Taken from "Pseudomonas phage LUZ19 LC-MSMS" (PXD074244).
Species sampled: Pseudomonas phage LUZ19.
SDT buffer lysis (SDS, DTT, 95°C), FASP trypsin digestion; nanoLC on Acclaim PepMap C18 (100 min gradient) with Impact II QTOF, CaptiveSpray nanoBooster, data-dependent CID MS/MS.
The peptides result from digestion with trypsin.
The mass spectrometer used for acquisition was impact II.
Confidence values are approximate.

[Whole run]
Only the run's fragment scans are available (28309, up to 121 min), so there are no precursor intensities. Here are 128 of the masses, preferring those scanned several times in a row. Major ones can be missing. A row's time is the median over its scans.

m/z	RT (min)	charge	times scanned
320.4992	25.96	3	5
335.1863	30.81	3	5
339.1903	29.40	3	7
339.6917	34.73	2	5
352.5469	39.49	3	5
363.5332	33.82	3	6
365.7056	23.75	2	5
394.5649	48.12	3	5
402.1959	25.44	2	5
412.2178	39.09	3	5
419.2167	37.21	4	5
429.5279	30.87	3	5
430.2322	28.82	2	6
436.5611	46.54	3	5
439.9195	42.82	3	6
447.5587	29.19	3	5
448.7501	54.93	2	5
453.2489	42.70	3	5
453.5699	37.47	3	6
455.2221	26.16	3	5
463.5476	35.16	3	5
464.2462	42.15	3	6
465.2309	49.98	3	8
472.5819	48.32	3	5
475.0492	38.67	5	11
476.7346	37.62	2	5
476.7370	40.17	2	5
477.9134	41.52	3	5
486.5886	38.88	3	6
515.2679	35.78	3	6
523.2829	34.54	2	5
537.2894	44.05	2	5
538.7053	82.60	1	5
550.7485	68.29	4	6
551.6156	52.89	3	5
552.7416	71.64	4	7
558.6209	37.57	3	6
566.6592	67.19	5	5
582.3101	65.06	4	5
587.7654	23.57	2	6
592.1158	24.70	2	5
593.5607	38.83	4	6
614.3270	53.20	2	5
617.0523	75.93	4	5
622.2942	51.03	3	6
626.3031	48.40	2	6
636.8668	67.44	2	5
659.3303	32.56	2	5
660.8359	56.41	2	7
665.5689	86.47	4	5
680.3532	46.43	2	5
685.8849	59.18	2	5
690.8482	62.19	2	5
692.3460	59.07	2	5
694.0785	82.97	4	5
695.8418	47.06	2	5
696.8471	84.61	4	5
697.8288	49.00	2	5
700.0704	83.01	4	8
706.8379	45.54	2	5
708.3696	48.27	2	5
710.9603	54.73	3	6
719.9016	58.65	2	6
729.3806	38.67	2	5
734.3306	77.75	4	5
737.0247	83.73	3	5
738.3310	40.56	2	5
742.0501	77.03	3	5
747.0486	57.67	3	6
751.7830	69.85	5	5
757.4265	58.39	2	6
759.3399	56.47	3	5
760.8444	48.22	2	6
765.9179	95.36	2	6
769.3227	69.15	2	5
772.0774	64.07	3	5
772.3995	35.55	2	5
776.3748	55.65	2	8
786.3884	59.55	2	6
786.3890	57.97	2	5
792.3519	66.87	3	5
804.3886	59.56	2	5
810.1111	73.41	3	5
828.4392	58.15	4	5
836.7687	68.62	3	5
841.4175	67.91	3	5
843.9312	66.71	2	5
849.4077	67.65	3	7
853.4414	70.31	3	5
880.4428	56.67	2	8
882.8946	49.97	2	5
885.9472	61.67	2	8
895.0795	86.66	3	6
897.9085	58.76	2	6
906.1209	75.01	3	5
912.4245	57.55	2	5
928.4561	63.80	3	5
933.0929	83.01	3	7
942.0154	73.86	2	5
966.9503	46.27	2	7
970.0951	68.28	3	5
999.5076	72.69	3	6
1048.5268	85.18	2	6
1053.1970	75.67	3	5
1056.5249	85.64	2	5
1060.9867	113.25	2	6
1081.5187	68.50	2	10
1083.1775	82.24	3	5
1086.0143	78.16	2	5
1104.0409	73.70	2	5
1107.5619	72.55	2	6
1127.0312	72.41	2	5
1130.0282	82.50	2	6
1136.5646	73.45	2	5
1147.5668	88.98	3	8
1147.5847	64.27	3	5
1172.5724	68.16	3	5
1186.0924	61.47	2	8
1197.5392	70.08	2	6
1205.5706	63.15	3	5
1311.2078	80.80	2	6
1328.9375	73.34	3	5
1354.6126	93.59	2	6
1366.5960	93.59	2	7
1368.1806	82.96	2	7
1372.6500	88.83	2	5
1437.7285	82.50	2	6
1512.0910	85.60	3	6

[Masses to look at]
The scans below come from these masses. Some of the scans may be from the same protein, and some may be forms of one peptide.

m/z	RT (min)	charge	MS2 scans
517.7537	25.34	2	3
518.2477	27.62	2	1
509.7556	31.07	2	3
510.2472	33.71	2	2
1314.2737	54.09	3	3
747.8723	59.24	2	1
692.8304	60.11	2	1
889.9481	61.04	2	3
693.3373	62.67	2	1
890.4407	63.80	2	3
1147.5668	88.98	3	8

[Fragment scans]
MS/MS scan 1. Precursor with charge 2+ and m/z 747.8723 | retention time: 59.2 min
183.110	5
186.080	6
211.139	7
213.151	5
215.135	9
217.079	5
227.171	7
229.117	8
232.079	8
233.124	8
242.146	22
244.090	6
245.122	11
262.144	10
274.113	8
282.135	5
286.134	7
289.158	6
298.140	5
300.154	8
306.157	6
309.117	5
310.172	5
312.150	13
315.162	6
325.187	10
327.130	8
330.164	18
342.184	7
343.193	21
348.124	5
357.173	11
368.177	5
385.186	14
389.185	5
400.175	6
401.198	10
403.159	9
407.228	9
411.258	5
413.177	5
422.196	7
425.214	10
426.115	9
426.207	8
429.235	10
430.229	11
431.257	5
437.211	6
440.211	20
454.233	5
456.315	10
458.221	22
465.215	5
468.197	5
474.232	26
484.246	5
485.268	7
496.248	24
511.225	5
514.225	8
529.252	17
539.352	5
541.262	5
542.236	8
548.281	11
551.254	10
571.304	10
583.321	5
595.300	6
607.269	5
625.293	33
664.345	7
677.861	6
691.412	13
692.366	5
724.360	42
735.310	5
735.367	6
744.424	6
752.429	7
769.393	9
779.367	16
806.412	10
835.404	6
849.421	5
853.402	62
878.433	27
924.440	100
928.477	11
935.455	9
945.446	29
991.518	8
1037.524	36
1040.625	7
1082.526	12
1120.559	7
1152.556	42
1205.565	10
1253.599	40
Explained peaks: 217.079 [internal TD], 229.117 [internal DL], 242.146 [b3], 245.122 [y2-NH3], 300.154 [internal DLA], 325.187 [b4-H2O], 330.164 [internal ITD], 343.193 [b4], 401.198 [internal AITD], 425.214 [y3], 430.229 [a5], 440.211 [b5-H2O], 458.221 [b5], 496.248 [y4], 571.304 [b6], 625.293 [y5], 724.360 [y6], 835.404 [y7-H2O], 853.402 [y7], 924.440 [y8], 1037.524 [y9], 1152.556 [y10], 1253.599 [y11]
Match: GAITDLAEVEAYSR (confidence 0.99)
From: Internal virion protein (gp36, A9J7C3)

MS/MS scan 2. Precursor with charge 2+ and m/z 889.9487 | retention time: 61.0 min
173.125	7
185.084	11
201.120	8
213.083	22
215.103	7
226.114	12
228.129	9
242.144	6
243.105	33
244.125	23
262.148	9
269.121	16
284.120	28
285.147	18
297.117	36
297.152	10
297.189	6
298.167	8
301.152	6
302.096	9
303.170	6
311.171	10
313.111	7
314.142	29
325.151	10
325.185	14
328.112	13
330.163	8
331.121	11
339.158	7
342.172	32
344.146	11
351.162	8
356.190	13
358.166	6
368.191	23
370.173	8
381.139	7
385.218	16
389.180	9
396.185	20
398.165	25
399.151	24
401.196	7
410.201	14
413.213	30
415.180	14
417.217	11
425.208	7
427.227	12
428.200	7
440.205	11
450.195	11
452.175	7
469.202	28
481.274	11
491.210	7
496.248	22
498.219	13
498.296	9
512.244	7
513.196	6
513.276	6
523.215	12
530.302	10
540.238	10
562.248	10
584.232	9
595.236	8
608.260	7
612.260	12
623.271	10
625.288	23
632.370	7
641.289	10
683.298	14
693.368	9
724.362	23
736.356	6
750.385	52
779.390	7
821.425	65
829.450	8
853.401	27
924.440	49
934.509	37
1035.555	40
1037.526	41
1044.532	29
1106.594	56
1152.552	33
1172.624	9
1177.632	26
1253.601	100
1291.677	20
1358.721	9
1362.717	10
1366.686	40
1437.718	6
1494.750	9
Relative to scan 1, this peptide measures about 284.15 Da heavier. The peaks in common include scan 1's y4, y5, y6, y7, y8, y9, y10 and y11.
Explained peaks: 262.148 [y2], 325.151 [b4-NH3], 330.163 [internal ITD], 342.172 [b4], 356.190 [internal NGAI], 385.218 [a5], 396.185 [b5-NH3], 413.213 [b5], 425.208 [y3], 496.248 [y4], 608.260 [y5-NH3], 625.288 [y5], 724.362 [y6], 853.401 [y7], 924.440 [y8], 1037.526 [y9], 1152.552 [y10], 1253.601 [y11], 1366.686 [y12], 1437.718 [y13], 1494.750 [y14]
Match: VANGAITDLAEVEAYSR (confidence 0.99)
From: Internal virion protein (gp36, A9J7C3)

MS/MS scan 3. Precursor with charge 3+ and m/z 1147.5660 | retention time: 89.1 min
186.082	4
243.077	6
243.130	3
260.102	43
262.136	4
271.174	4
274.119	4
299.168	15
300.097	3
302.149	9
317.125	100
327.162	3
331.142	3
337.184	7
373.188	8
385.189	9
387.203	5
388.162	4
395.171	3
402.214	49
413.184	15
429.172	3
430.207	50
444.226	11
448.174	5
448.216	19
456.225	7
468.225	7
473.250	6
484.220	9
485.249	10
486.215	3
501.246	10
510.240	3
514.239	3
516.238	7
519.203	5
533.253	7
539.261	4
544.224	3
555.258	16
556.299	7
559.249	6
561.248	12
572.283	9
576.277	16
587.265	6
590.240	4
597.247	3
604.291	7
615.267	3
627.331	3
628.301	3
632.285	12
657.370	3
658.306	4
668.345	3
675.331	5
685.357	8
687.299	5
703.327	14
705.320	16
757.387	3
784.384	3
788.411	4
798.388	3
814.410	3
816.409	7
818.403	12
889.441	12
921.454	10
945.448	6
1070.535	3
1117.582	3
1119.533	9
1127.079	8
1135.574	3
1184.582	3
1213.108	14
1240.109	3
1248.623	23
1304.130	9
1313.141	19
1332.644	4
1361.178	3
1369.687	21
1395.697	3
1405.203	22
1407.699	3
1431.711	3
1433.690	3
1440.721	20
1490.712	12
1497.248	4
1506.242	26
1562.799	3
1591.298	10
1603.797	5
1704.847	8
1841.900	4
Explained peaks: 243.077 [b2-NH3], 260.102 [b2], 262.136 [y2], 300.097 [b3-NH3], 317.125 [b3], 373.188 [internal GIMA], 387.203 [internal IMAA], 402.214 [a4], 413.184 [b4-NH3], 430.207 [b4], 448.216 [y3], 533.253 [a5], 544.224 [b5-NH3], 559.249 [y4-NH3], 561.248 [b5], 576.277 [y4], 604.291 [a6], 615.267 [b6-NH3], 632.285 [b6], 658.306 [y11-NH3(2+)], 675.331 [a7], 703.327 [b7], 705.320 [y5], 788.411 [a8], 816.409 [b8], 818.403 [y6], 889.441 [y7], 921.454 [y16(2+)], 945.448 [b9], 1070.535 [y19(2+)], 1119.533 [y9], 1127.079 [y20(2+)], 1184.582 [y21(2+)], 1213.108 [y22(2+)], 1240.109 [y23-NH3(2+)], 1248.623 [y23(2+)], 1304.130 [y24-H2O(2+)], 1313.141 [y24(2+)], 1332.644 [y11], 1361.178 [y25-NH3(2+)], 1369.687 [y25(2+)], 1405.203 [y26(2+)], 1431.711 [y27-H2O(2+)], 1433.690 [y12], 1440.721 [y27(2+)], 1490.712 [y13], 1497.248 [b29(2+)], 1506.242 [y28(2+)], 1562.799 [y29(2+)], 1591.298 [y30(2+)], 1603.797 [y14], 1704.847 [y15], 1841.900 [y16]
Match: MQGIMAALEAGDINALHTLGTNVTEALEQWDK (confidence 0.99)
From: Internal virion protein (gp36, A9J7C3)

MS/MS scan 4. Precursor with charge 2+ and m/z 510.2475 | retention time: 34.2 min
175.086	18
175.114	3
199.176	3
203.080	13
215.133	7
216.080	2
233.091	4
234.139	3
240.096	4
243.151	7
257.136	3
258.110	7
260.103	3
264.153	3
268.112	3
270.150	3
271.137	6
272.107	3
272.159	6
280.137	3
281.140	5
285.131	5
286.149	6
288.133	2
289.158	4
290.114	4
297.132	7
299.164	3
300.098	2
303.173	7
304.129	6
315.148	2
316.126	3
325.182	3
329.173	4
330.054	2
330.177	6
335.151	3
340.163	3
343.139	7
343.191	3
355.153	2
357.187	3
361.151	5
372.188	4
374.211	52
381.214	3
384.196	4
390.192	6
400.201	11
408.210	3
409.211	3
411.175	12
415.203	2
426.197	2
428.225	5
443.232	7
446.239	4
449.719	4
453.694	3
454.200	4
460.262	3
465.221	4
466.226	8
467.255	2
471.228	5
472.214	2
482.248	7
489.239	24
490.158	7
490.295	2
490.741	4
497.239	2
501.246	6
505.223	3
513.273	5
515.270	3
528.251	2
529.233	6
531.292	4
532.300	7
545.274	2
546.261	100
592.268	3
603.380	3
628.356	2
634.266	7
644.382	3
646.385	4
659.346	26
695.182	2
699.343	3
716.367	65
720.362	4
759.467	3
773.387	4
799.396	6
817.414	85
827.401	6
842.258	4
Explained peaks: 272.107 [internal MTG-H2O], 272.159 [internal TGL], 286.149 [y2-NH3], 290.114 [internal MTG], 303.173 [y2], 304.129 [b3], 330.177 [y6(2+)], 343.139 [b4-H2O], 357.187 [y3-NH3], 361.151 [b4], 374.211 [y3], 400.201 [y8-H2O(2+)], 409.211 [y8(2+)], 471.228 [y4-H2O], 472.214 [y4-NH3], 489.239 [y4], 501.246 [prec-H2O(2+)], 529.233 [y5-NH3], 546.261 [y5], 659.346 [y6], 699.343 [y7-NH3], 716.367 [y7], 799.396 [y8-H2O], 817.414 [y8]
Match: AMTGLGN(+0.98)AQR (confidence 0.99)
From: Internal virion protein (gp36, A9J7C3)

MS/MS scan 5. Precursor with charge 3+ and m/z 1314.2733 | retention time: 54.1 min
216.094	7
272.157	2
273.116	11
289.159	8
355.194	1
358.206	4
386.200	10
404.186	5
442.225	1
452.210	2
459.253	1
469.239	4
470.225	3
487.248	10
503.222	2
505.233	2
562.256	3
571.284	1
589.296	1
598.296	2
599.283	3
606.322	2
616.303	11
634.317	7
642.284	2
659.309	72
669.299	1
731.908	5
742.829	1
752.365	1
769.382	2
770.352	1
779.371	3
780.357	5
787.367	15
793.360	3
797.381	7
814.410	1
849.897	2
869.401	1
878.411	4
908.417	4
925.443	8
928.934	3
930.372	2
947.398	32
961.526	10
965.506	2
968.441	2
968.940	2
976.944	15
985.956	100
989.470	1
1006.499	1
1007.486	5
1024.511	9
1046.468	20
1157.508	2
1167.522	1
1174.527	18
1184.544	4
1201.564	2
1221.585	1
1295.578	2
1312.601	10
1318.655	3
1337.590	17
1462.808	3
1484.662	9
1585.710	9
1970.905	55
Explained peaks: none made
Match: unassigned

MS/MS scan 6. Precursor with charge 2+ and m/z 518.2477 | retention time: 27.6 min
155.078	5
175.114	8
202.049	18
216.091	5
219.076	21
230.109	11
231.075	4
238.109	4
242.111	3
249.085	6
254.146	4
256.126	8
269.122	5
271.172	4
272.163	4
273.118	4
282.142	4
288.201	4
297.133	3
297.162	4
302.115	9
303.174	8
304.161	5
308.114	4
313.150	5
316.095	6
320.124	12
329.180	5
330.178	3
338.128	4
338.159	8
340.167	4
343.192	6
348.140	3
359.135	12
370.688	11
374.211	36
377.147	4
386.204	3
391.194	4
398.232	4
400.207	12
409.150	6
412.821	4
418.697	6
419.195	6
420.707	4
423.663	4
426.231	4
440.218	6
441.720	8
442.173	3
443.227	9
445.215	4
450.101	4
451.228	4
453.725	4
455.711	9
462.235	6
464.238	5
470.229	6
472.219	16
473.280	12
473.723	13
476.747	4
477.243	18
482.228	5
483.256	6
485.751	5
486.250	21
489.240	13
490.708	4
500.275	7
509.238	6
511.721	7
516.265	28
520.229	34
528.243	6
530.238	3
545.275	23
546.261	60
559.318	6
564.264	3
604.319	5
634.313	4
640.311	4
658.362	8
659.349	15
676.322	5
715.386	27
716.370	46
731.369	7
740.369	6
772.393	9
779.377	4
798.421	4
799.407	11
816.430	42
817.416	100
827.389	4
Relative to scan 4, the neutral mass is about 16.00 Da heavier. Shared peaks include scan 4's y2, y3, y4, y5, y6, y6(2+), y7 and y8. Shifted by that mass: that scan's b3 to 320.124, b4 to 377.147.
Explained peaks: 219.076 [b2], 256.126 [b3-CH4SO], 302.115 [b3-H2O], 303.174 [y2], 313.150 [b4-CH4SO], 320.124 [b3], 329.180 [internal TGLG], 330.178 [y6(2+)], 359.135 [b4-H2O], 374.211 [y3], 377.147 [b4], 400.207 [y8-H2O(2+)], 419.195 [internal M(+15.99)TGL], 426.231 [b5-CH4SO], 472.219 [b5-H2O], 473.723 [y9-H2O(2+)], 483.256 [b6-CH4SO], 486.250 [prec-CH4SO(2+)], 489.240 [y4], 509.238 [prec-H2O(2+)], 546.261 [y5], 659.349 [y6], 716.370 [y7], 799.407 [y8-H2O], 817.416 [y8]
Match: AM(+15.99)TGLGN(+0.98)AQR (confidence 0.95)
From: Internal virion protein (gp36, A9J7C3)

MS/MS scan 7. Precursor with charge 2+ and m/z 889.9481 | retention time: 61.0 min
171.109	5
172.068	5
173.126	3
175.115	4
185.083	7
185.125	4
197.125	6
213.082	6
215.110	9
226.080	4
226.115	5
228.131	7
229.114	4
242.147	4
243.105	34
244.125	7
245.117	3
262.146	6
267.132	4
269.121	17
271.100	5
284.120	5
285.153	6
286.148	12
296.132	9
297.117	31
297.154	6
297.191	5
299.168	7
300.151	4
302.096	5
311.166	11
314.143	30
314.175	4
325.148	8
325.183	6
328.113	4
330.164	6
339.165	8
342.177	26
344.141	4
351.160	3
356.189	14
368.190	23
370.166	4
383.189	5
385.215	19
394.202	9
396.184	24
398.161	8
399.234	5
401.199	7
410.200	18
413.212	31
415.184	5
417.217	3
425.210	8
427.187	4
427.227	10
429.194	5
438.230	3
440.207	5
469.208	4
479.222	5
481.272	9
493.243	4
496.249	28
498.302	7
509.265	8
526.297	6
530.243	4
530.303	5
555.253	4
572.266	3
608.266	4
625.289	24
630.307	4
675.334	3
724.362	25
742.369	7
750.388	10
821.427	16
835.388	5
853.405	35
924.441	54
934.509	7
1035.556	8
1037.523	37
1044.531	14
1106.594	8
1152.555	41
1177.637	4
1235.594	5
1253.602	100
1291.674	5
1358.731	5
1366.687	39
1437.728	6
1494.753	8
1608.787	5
Same precursor as scan 2 and at about the same time. The peaks in common include scan 2's y7, y8, y9, y10, y11, y12, y13 and y14.
Explained peaks: 262.146 [y2], 285.153 [b3], 314.143 [internal ANGA], 325.148 [b4-NH3], 330.164 [internal ITD], 342.177 [b4], 356.189 [internal NGAI], 396.184 [b5-NH3], 401.199 [internal AITD], 413.212 [b5], 425.210 [y3], 479.222 [y4-NH3], 496.249 [y4], 498.302 [a6], 509.265 [b6-NH3], 526.297 [b6], 608.266 [y5-NH3], 625.289 [y5], 675.334 [y12-NH3(2+)], 724.362 [y6], 742.369 [b8], 835.388 [y7-H2O], 853.405 [y7], 924.441 [y8], 1037.523 [y9], 1152.555 [y10], 1235.594 [y11-H2O], 1253.602 [y11], 1366.687 [y12], 1437.728 [y13], 1494.753 [y14], 1608.787 [y15]
Match: VANGAITDLAEVEAYSR (confidence 0.99)
From: Internal virion protein (gp36, A9J7C3)

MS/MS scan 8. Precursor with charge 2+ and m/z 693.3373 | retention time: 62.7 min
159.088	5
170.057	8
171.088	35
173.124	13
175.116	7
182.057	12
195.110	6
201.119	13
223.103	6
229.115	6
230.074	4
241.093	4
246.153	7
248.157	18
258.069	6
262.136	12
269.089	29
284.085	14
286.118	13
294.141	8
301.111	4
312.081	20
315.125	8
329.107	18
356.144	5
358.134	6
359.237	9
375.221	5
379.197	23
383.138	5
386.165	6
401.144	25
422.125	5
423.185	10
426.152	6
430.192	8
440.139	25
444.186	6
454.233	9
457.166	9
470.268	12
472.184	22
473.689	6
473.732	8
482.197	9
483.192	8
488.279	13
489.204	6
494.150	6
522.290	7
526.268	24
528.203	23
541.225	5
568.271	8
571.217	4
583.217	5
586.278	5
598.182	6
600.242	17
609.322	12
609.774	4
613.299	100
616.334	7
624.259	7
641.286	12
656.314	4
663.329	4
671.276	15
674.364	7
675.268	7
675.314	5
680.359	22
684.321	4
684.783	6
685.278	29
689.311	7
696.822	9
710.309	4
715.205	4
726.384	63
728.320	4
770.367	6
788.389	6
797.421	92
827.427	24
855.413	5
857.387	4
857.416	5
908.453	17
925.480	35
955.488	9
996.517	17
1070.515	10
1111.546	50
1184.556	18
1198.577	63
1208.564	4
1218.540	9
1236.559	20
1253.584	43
Explained peaks: 248.157 [y2], 379.197 [y3], 386.165 [internal DAQA], 526.268 [y4], 571.217 [b5-NH3], 613.299 [y5], 684.321 [prec-NH3(2+)], 726.384 [y6], 797.421 [y7], 908.453 [y8-NH3], 925.480 [y8], 996.517 [y9], 1111.546 [y10], 1198.577 [y11]
Match: WSDAQAISFMTK via the M+1 peak (confidence 0.90)
From: Internal virion protein (gp36, A9J7C3)

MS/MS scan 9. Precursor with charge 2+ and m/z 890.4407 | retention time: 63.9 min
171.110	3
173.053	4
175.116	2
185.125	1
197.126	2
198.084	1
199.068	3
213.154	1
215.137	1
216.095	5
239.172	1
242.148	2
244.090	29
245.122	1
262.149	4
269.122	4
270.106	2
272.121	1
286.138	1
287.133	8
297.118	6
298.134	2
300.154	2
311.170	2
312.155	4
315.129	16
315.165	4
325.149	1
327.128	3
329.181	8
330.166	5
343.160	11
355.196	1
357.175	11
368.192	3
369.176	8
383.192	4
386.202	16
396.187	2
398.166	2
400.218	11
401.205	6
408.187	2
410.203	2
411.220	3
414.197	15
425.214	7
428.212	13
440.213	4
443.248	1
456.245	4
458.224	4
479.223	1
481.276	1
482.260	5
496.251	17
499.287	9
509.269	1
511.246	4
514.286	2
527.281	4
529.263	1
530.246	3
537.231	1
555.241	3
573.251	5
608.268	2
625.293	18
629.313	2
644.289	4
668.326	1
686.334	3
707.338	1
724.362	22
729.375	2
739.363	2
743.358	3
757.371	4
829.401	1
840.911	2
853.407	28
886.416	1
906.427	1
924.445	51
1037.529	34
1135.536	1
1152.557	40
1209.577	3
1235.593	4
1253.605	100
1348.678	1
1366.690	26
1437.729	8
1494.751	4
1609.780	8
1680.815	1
Against scan 2, the neutral mass is about 0.98 Da heavier. Shared peaks include scan 2's y7, y8, y9, y10, y11, y12, y13 and y14. Moved by the same mass: scan 2's b4 to 343.160, b5 to 414.197.
Explained peaks: 171.110 [b2], 175.116 [y1], 245.122 [y2-NH3], 262.149 [y2], 286.138 [b3], 300.154 [internal DLA], 312.155 [internal ITD-H2O], 315.129 [internal AN(+0.98)GA], 315.165 [a4], 325.149 [b4-H2O], 330.166 [internal ITD], 343.160 [b4], 357.175 [internal N(+0.98)GAI], 386.202 [a5], 396.187 [b5-H2O], 401.205 [internal AITD], 408.187 [y3-NH3], 414.197 [b5], 425.214 [y3], 443.248 [internal ITDL], 479.223 [y4-NH3], 496.251 [y4], 499.287 [a6], 509.269 [b6-H2O], 527.281 [b6], 608.268 [y5-NH3], 625.293 [y5], 707.338 [y6-NH3], 724.362 [y6], 739.363 [y14-NH3(2+)], 743.358 [b8], 840.911 [y16(2+)], 853.407 [y7], 906.427 [y8-H2O], 924.445 [y8], 1037.529 [y9], 1135.536 [y10-NH3], 1152.557 [y10], 1235.593 [y11-H2O], 1253.605 [y11], 1348.678 [y12-H2O], 1366.690 [y12], 1437.729 [y13], 1494.751 [y14], 1609.780 [y15], 1680.815 [y16]
Match: VAN(+0.98)GAITDLAEVEAYSR (confidence 0.99)
From: Internal virion protein (gp36, A9J7C3)

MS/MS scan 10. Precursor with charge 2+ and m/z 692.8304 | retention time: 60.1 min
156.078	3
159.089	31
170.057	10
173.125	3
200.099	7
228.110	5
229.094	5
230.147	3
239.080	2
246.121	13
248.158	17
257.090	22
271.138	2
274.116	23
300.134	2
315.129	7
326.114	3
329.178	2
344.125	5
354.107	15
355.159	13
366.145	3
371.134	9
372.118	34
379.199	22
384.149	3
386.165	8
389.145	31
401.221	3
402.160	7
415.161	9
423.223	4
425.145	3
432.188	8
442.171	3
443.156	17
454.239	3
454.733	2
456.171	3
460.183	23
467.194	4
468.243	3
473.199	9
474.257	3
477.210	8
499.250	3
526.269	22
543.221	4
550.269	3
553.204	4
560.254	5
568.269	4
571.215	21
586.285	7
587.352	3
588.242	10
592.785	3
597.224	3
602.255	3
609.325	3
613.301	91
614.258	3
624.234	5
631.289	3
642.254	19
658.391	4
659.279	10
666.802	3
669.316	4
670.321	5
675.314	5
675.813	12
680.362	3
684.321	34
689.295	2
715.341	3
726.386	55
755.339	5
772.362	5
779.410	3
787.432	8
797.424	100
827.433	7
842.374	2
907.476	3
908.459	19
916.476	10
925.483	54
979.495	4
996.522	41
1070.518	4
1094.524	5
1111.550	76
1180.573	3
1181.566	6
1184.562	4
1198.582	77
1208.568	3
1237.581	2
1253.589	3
Explained peaks: 159.089 [a1], 230.147 [y2-H2O], 246.121 [a2], 248.158 [y2], 271.138 [internal AQA], 274.116 [b2], 315.129 [internal DAQ], 366.145 [internal SFM], 371.134 [b3-H2O], 379.199 [y3], 386.165 [internal DAQA], 389.145 [b3], 402.160 [internal SDAQ], 432.188 [a4], 442.171 [b4-H2O], 454.239 [y8-H2O(2+)], 454.733 [y8-NH3(2+)], 460.183 [b4], 467.194 [internal SFMT], 526.269 [y4], 571.215 [b5-NH3], 588.242 [b5], 613.301 [y5], 642.254 [b6-NH3], 659.279 [b6], 684.321 [prec-NH3(2+)], 726.386 [y6], 755.339 [b7-NH3], 772.362 [b7], 779.410 [y7-H2O], 797.424 [y7], 842.374 [b8-NH3], 907.476 [y8-H2O], 908.459 [y8-NH3], 925.483 [y8], 979.495 [y9-NH3], 996.522 [y9], 1094.524 [y10-NH3], 1111.550 [y10], 1180.573 [y11-H2O], 1198.582 [y11]
Match: WSDAQAISFMTK (confidence 0.99)
From: Internal virion protein (gp36, A9J7C3)
Apparently also in the isolation window: SLNNQFASFIDK, charge 2, m/z 692.35; its peaks: 609.325 [y5], 680.362 [y6], 827.433 [y7], 1237.581 [b11]

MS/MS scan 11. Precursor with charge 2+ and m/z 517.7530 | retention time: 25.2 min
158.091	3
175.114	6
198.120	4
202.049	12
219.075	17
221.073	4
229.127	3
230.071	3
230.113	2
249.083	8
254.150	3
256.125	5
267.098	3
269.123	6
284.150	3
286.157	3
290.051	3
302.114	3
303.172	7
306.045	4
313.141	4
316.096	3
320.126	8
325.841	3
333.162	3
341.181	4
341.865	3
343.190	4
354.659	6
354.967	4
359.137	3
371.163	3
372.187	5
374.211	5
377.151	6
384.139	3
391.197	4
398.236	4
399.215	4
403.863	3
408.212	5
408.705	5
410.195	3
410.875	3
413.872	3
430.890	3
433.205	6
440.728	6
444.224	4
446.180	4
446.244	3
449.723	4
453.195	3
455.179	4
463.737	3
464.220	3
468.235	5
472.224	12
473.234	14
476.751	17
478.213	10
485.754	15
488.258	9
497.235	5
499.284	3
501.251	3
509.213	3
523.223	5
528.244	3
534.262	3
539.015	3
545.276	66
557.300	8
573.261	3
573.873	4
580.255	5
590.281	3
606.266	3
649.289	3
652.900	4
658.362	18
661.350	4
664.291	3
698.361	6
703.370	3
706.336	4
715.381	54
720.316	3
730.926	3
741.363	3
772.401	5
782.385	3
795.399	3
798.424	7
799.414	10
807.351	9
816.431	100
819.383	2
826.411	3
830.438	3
Compared with scan 6, this peptide measures about 0.99 Da lighter. The peaks in common include that scan's b3, b4, y2 and y3. Shifted by that mass: scan 6's y4 to 488.258, y5 to 545.276, y6 to 658.362, y7 to 715.381, y8 to 816.431.
Explained peaks: 158.091 [y1-NH3], 302.114 [b3-H2O], 303.172 [y2], 320.126 [b3], 359.137 [b4-H2O], 371.163 [internal GNAQ], 374.211 [y3], 377.151 [b4], 472.224 [b5-H2O], 473.234 [y9-H2O(2+)], 485.754 [prec-CH4SO(2+)], 488.258 [y4], 528.244 [y5-NH3], 545.276 [y5], 658.362 [y6], 698.361 [y7-NH3], 715.381 [y7], 798.424 [y8-H2O], 799.414 [y8-NH3], 816.431 [y8]
Match: AM(+15.99)TGLGNAQR (confidence 0.99)
From: Internal virion protein (gp36, A9J7C3)

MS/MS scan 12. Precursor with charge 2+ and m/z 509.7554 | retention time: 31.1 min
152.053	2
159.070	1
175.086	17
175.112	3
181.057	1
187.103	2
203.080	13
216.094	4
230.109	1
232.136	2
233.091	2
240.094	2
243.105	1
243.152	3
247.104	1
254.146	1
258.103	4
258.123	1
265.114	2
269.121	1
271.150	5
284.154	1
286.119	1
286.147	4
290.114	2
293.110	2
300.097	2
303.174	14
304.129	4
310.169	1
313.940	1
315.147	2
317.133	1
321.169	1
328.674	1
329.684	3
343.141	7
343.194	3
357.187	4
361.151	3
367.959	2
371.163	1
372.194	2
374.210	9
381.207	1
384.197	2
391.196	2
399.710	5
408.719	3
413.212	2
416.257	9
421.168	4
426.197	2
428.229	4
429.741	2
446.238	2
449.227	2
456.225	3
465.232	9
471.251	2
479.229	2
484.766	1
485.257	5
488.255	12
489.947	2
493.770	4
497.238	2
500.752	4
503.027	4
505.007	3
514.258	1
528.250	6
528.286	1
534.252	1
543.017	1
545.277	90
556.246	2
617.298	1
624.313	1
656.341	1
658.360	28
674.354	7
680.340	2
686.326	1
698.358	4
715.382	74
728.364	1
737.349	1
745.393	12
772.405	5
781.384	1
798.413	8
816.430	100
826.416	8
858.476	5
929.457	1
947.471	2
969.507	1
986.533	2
Compared with scan 4, this peptide measures about 0.98 Da lighter. Recurring here: scan 4's b3, b4, y2 and y3. Shifted by that mass, divided by the ion's charge: that scan's y4 to 488.255, y5 to 545.277, y6 to 658.360, y6(2+) to 329.684, y7 to 715.382.
Explained peaks: 286.119 [b3-H2O], 286.147 [y2-NH3], 290.114 [internal MTG], 303.174 [y2], 304.129 [b3], 321.169 [y6-NH3(2+)], 329.684 [y6(2+)], 343.141 [b4-H2O], 357.187 [y3-NH3], 361.151 [b4], 371.163 [internal GNAQ], 374.210 [y3], 399.710 [y8-H2O(2+)], 408.719 [y8(2+)], 456.225 [b5-H2O], 465.232 [y9-H2O(2+)], 488.255 [y4], 500.752 [prec-H2O(2+)], 528.250 [y5-NH3], 545.277 [y5], 658.360 [y6], 698.358 [y7-NH3], 715.382 [y7], 798.413 [y8-H2O], 816.430 [y8], 929.457 [y9-H2O], 947.471 [y9]
Match: AMTGLGNAQR (confidence 0.99)
From: Internal virion protein (gp36, A9J7C3)

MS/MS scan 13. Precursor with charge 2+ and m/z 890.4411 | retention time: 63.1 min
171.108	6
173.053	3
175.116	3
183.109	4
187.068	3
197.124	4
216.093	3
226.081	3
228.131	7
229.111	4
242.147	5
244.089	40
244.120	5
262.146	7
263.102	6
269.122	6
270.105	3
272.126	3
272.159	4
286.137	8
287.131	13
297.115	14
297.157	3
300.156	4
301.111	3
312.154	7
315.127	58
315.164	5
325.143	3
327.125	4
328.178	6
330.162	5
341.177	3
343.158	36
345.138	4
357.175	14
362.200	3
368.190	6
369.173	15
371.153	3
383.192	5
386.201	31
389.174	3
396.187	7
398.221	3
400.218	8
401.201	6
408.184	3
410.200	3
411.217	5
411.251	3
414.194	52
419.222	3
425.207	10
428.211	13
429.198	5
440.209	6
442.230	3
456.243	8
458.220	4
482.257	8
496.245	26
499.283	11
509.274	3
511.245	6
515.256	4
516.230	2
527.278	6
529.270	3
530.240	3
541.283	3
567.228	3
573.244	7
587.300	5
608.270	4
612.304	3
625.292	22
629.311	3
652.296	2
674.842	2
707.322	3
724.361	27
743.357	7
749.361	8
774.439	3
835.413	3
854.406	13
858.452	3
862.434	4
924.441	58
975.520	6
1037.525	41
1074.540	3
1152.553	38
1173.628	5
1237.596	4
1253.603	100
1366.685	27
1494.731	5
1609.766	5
The same precursor as scan 9. Recurring here: that scan's y6, y8, y9, y10, y11, y12, y14 and y15.
Explained peaks: 175.116 [y1], 242.147 [internal GAI], 262.146 [y2], 286.137 [b3], 300.156 [internal DLA], 312.154 [internal ITD-H2O], 315.127 [internal AN(+0.98)GA], 315.164 [a4], 325.143 [b4-H2O], 330.162 [internal ITD], 343.158 [b4], 357.175 [internal N(+0.98)GAI], 386.201 [a5], 396.187 [b5-H2O], 401.201 [internal AITD], 408.184 [y3-NH3], 414.194 [b5], 425.207 [y3], 429.198 [internal DLAE], 496.245 [y4], 499.283 [a6], 509.274 [b6-H2O], 527.278 [b6], 608.270 [y5-NH3], 625.292 [y5], 674.842 [y12-H2O(2+)], 707.322 [y6-NH3], 724.361 [y6], 743.357 [b8], 924.441 [y8], 1037.525 [y9], 1152.553 [y10], 1253.603 [y11], 1366.685 [y12], 1494.731 [y14], 1609.766 [y15]
Match: VAN(+0.98)GAITDLAEVEAYSR (confidence 0.99)
From: Internal virion protein (gp36, A9J7C3)

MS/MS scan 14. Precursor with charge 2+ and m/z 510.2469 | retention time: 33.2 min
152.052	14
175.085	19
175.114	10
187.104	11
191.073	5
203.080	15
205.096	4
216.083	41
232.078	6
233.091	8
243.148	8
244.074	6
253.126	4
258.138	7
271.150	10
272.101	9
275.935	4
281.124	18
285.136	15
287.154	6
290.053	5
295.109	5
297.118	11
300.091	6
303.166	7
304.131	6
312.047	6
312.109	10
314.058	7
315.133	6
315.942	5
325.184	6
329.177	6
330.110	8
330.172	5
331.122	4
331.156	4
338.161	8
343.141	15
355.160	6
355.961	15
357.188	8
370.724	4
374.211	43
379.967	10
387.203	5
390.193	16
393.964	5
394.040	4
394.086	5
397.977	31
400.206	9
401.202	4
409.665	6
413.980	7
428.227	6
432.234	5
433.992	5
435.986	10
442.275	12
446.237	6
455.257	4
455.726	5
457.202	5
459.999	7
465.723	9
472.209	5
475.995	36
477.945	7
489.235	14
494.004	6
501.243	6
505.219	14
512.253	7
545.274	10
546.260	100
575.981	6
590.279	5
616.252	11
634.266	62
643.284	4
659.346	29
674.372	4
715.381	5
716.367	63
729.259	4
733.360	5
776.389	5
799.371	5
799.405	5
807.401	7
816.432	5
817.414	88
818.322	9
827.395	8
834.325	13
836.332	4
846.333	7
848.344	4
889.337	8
Same precursor as scan 4. The peaks in common include scan 4's b3, y3, y4, y5, y6, y6(2+), y7 and y8.
Explained peaks: 203.080 [b2], 304.131 [b3], 330.172 [y6(2+)], 343.141 [b4-H2O], 357.188 [y3-NH3], 374.211 [y3], 400.206 [y8-H2O(2+)], 465.723 [y9-H2O(2+)], 472.209 [y4-NH3], 489.235 [y4], 501.243 [prec-H2O(2+)], 546.260 [y5], 659.346 [y6], 716.367 [y7], 799.405 [y8-H2O], 817.414 [y8]
Match: AMTGLGN(+0.98)AQR (confidence 0.98)
From: Internal virion protein (gp36, A9J7C3)

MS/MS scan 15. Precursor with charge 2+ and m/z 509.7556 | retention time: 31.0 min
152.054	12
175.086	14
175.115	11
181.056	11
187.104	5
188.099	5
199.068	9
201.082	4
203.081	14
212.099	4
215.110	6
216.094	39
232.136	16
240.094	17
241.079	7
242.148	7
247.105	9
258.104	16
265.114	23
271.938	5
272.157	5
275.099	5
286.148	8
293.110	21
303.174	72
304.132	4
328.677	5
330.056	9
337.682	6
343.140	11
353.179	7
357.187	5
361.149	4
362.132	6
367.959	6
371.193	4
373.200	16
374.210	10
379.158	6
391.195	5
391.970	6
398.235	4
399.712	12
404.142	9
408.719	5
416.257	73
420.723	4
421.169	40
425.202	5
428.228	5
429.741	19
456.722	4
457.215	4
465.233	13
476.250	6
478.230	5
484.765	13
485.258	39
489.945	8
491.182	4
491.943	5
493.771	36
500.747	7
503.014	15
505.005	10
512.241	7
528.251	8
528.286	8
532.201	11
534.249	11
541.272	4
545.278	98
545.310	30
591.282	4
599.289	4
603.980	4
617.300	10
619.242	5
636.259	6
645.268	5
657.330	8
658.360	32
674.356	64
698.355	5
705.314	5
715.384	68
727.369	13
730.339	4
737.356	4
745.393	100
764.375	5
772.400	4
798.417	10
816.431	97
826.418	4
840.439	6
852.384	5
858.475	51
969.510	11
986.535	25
The same precursor as scan 12 and at about the same time. The peaks in common include that scan's b4, y2, y3, y5, y6, y7, y8 and y8(2+).
Explained peaks: 203.081 [b2], 272.157 [internal TGL], 286.148 [y2-NH3], 303.174 [y2], 304.132 [b3], 343.140 [b4-H2O], 357.187 [y3-NH3], 361.149 [b4], 374.210 [y3], 399.712 [y8-H2O(2+)], 408.719 [y8(2+)], 465.233 [y9-H2O(2+)], 500.747 [prec-H2O(2+)], 528.251 [y5-NH3], 545.278 [y5], 658.360 [y6], 698.355 [y7-NH3], 715.384 [y7], 798.417 [y8-H2O], 816.431 [y8]
Match: AMTGLGNAQR (confidence 0.99)
From: Internal virion protein (gp36, A9J7C3)

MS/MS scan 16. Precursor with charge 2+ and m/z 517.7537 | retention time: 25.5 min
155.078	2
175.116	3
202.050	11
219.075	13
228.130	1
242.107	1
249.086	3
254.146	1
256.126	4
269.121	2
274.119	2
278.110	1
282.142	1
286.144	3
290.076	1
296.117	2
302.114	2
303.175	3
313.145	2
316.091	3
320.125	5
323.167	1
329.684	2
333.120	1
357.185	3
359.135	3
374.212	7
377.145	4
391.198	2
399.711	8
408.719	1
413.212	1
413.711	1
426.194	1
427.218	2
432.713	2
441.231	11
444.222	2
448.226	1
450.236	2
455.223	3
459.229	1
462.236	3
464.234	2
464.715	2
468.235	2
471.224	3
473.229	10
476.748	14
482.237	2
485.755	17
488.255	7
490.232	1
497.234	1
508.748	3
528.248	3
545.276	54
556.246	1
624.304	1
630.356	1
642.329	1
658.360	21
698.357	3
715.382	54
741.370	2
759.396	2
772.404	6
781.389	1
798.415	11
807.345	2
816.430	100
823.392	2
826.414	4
The same precursor as scan 11 and at about the same time. Recurring here: scan 11's b4, y2, y3, y4, y5, y6, y7 and y8.
Explained peaks: 175.116 [y1], 256.126 [b3-CH4SO], 302.114 [b3-H2O], 303.175 [y2], 320.125 [b3], 329.684 [y6(2+)], 357.185 [y3-NH3], 359.135 [b4-H2O], 374.212 [y3], 377.145 [b4], 399.711 [y8-H2O(2+)], 408.719 [y8(2+)], 450.236 [y9-CH4SO(2+)], 462.236 [a5], 471.224 [y4-NH3], 473.229 [y9-H2O(2+)], 482.237 [y9(2+)], 485.755 [prec-CH4SO(2+)], 488.255 [y4], 490.232 [b5], 508.748 [prec-H2O(2+)], 528.248 [y5-NH3], 545.276 [y5], 658.360 [y6], 698.357 [y7-NH3], 715.382 [y7], 798.415 [y8-H2O], 816.430 [y8]
Match: AM(+15.99)TGLGNAQR (confidence 0.99)
From: Internal virion protein (gp36, A9J7C3)

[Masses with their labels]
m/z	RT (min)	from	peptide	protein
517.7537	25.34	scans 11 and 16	AM(+15.99)TGLGNAQR	gp36
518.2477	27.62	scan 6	AM(+15.99)TGLGN(+0.98)AQR	gp36
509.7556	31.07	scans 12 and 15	AMTGLGNAQR	gp36
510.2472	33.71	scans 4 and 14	AMTGLGN(+0.98)AQR	gp36
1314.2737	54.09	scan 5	no label	-
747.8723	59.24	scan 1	GAITDLAEVEAYSR	gp36
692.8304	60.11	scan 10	WSDAQAISFMTK	gp36
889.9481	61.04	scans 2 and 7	VANGAITDLAEVEAYSR	gp36
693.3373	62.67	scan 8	WSDAQAISFMTK via the M+1 peak	gp36
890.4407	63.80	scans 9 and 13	VAN(+0.98)GAITDLAEVEAYSR	gp36
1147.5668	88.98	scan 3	MQGIMAALEAGDINALHTLGTNVTEALEQWDK	gp36

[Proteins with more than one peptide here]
- Scans 1, 2, 3, 4, 6, 7, 8, 9, 10, 11, 12, 13, 14, 15 and 16: 5 peptides of Internal virion protein (gp36, A9J7C3). These scans cover residues 307-323 and 331-384 of its 898 residues.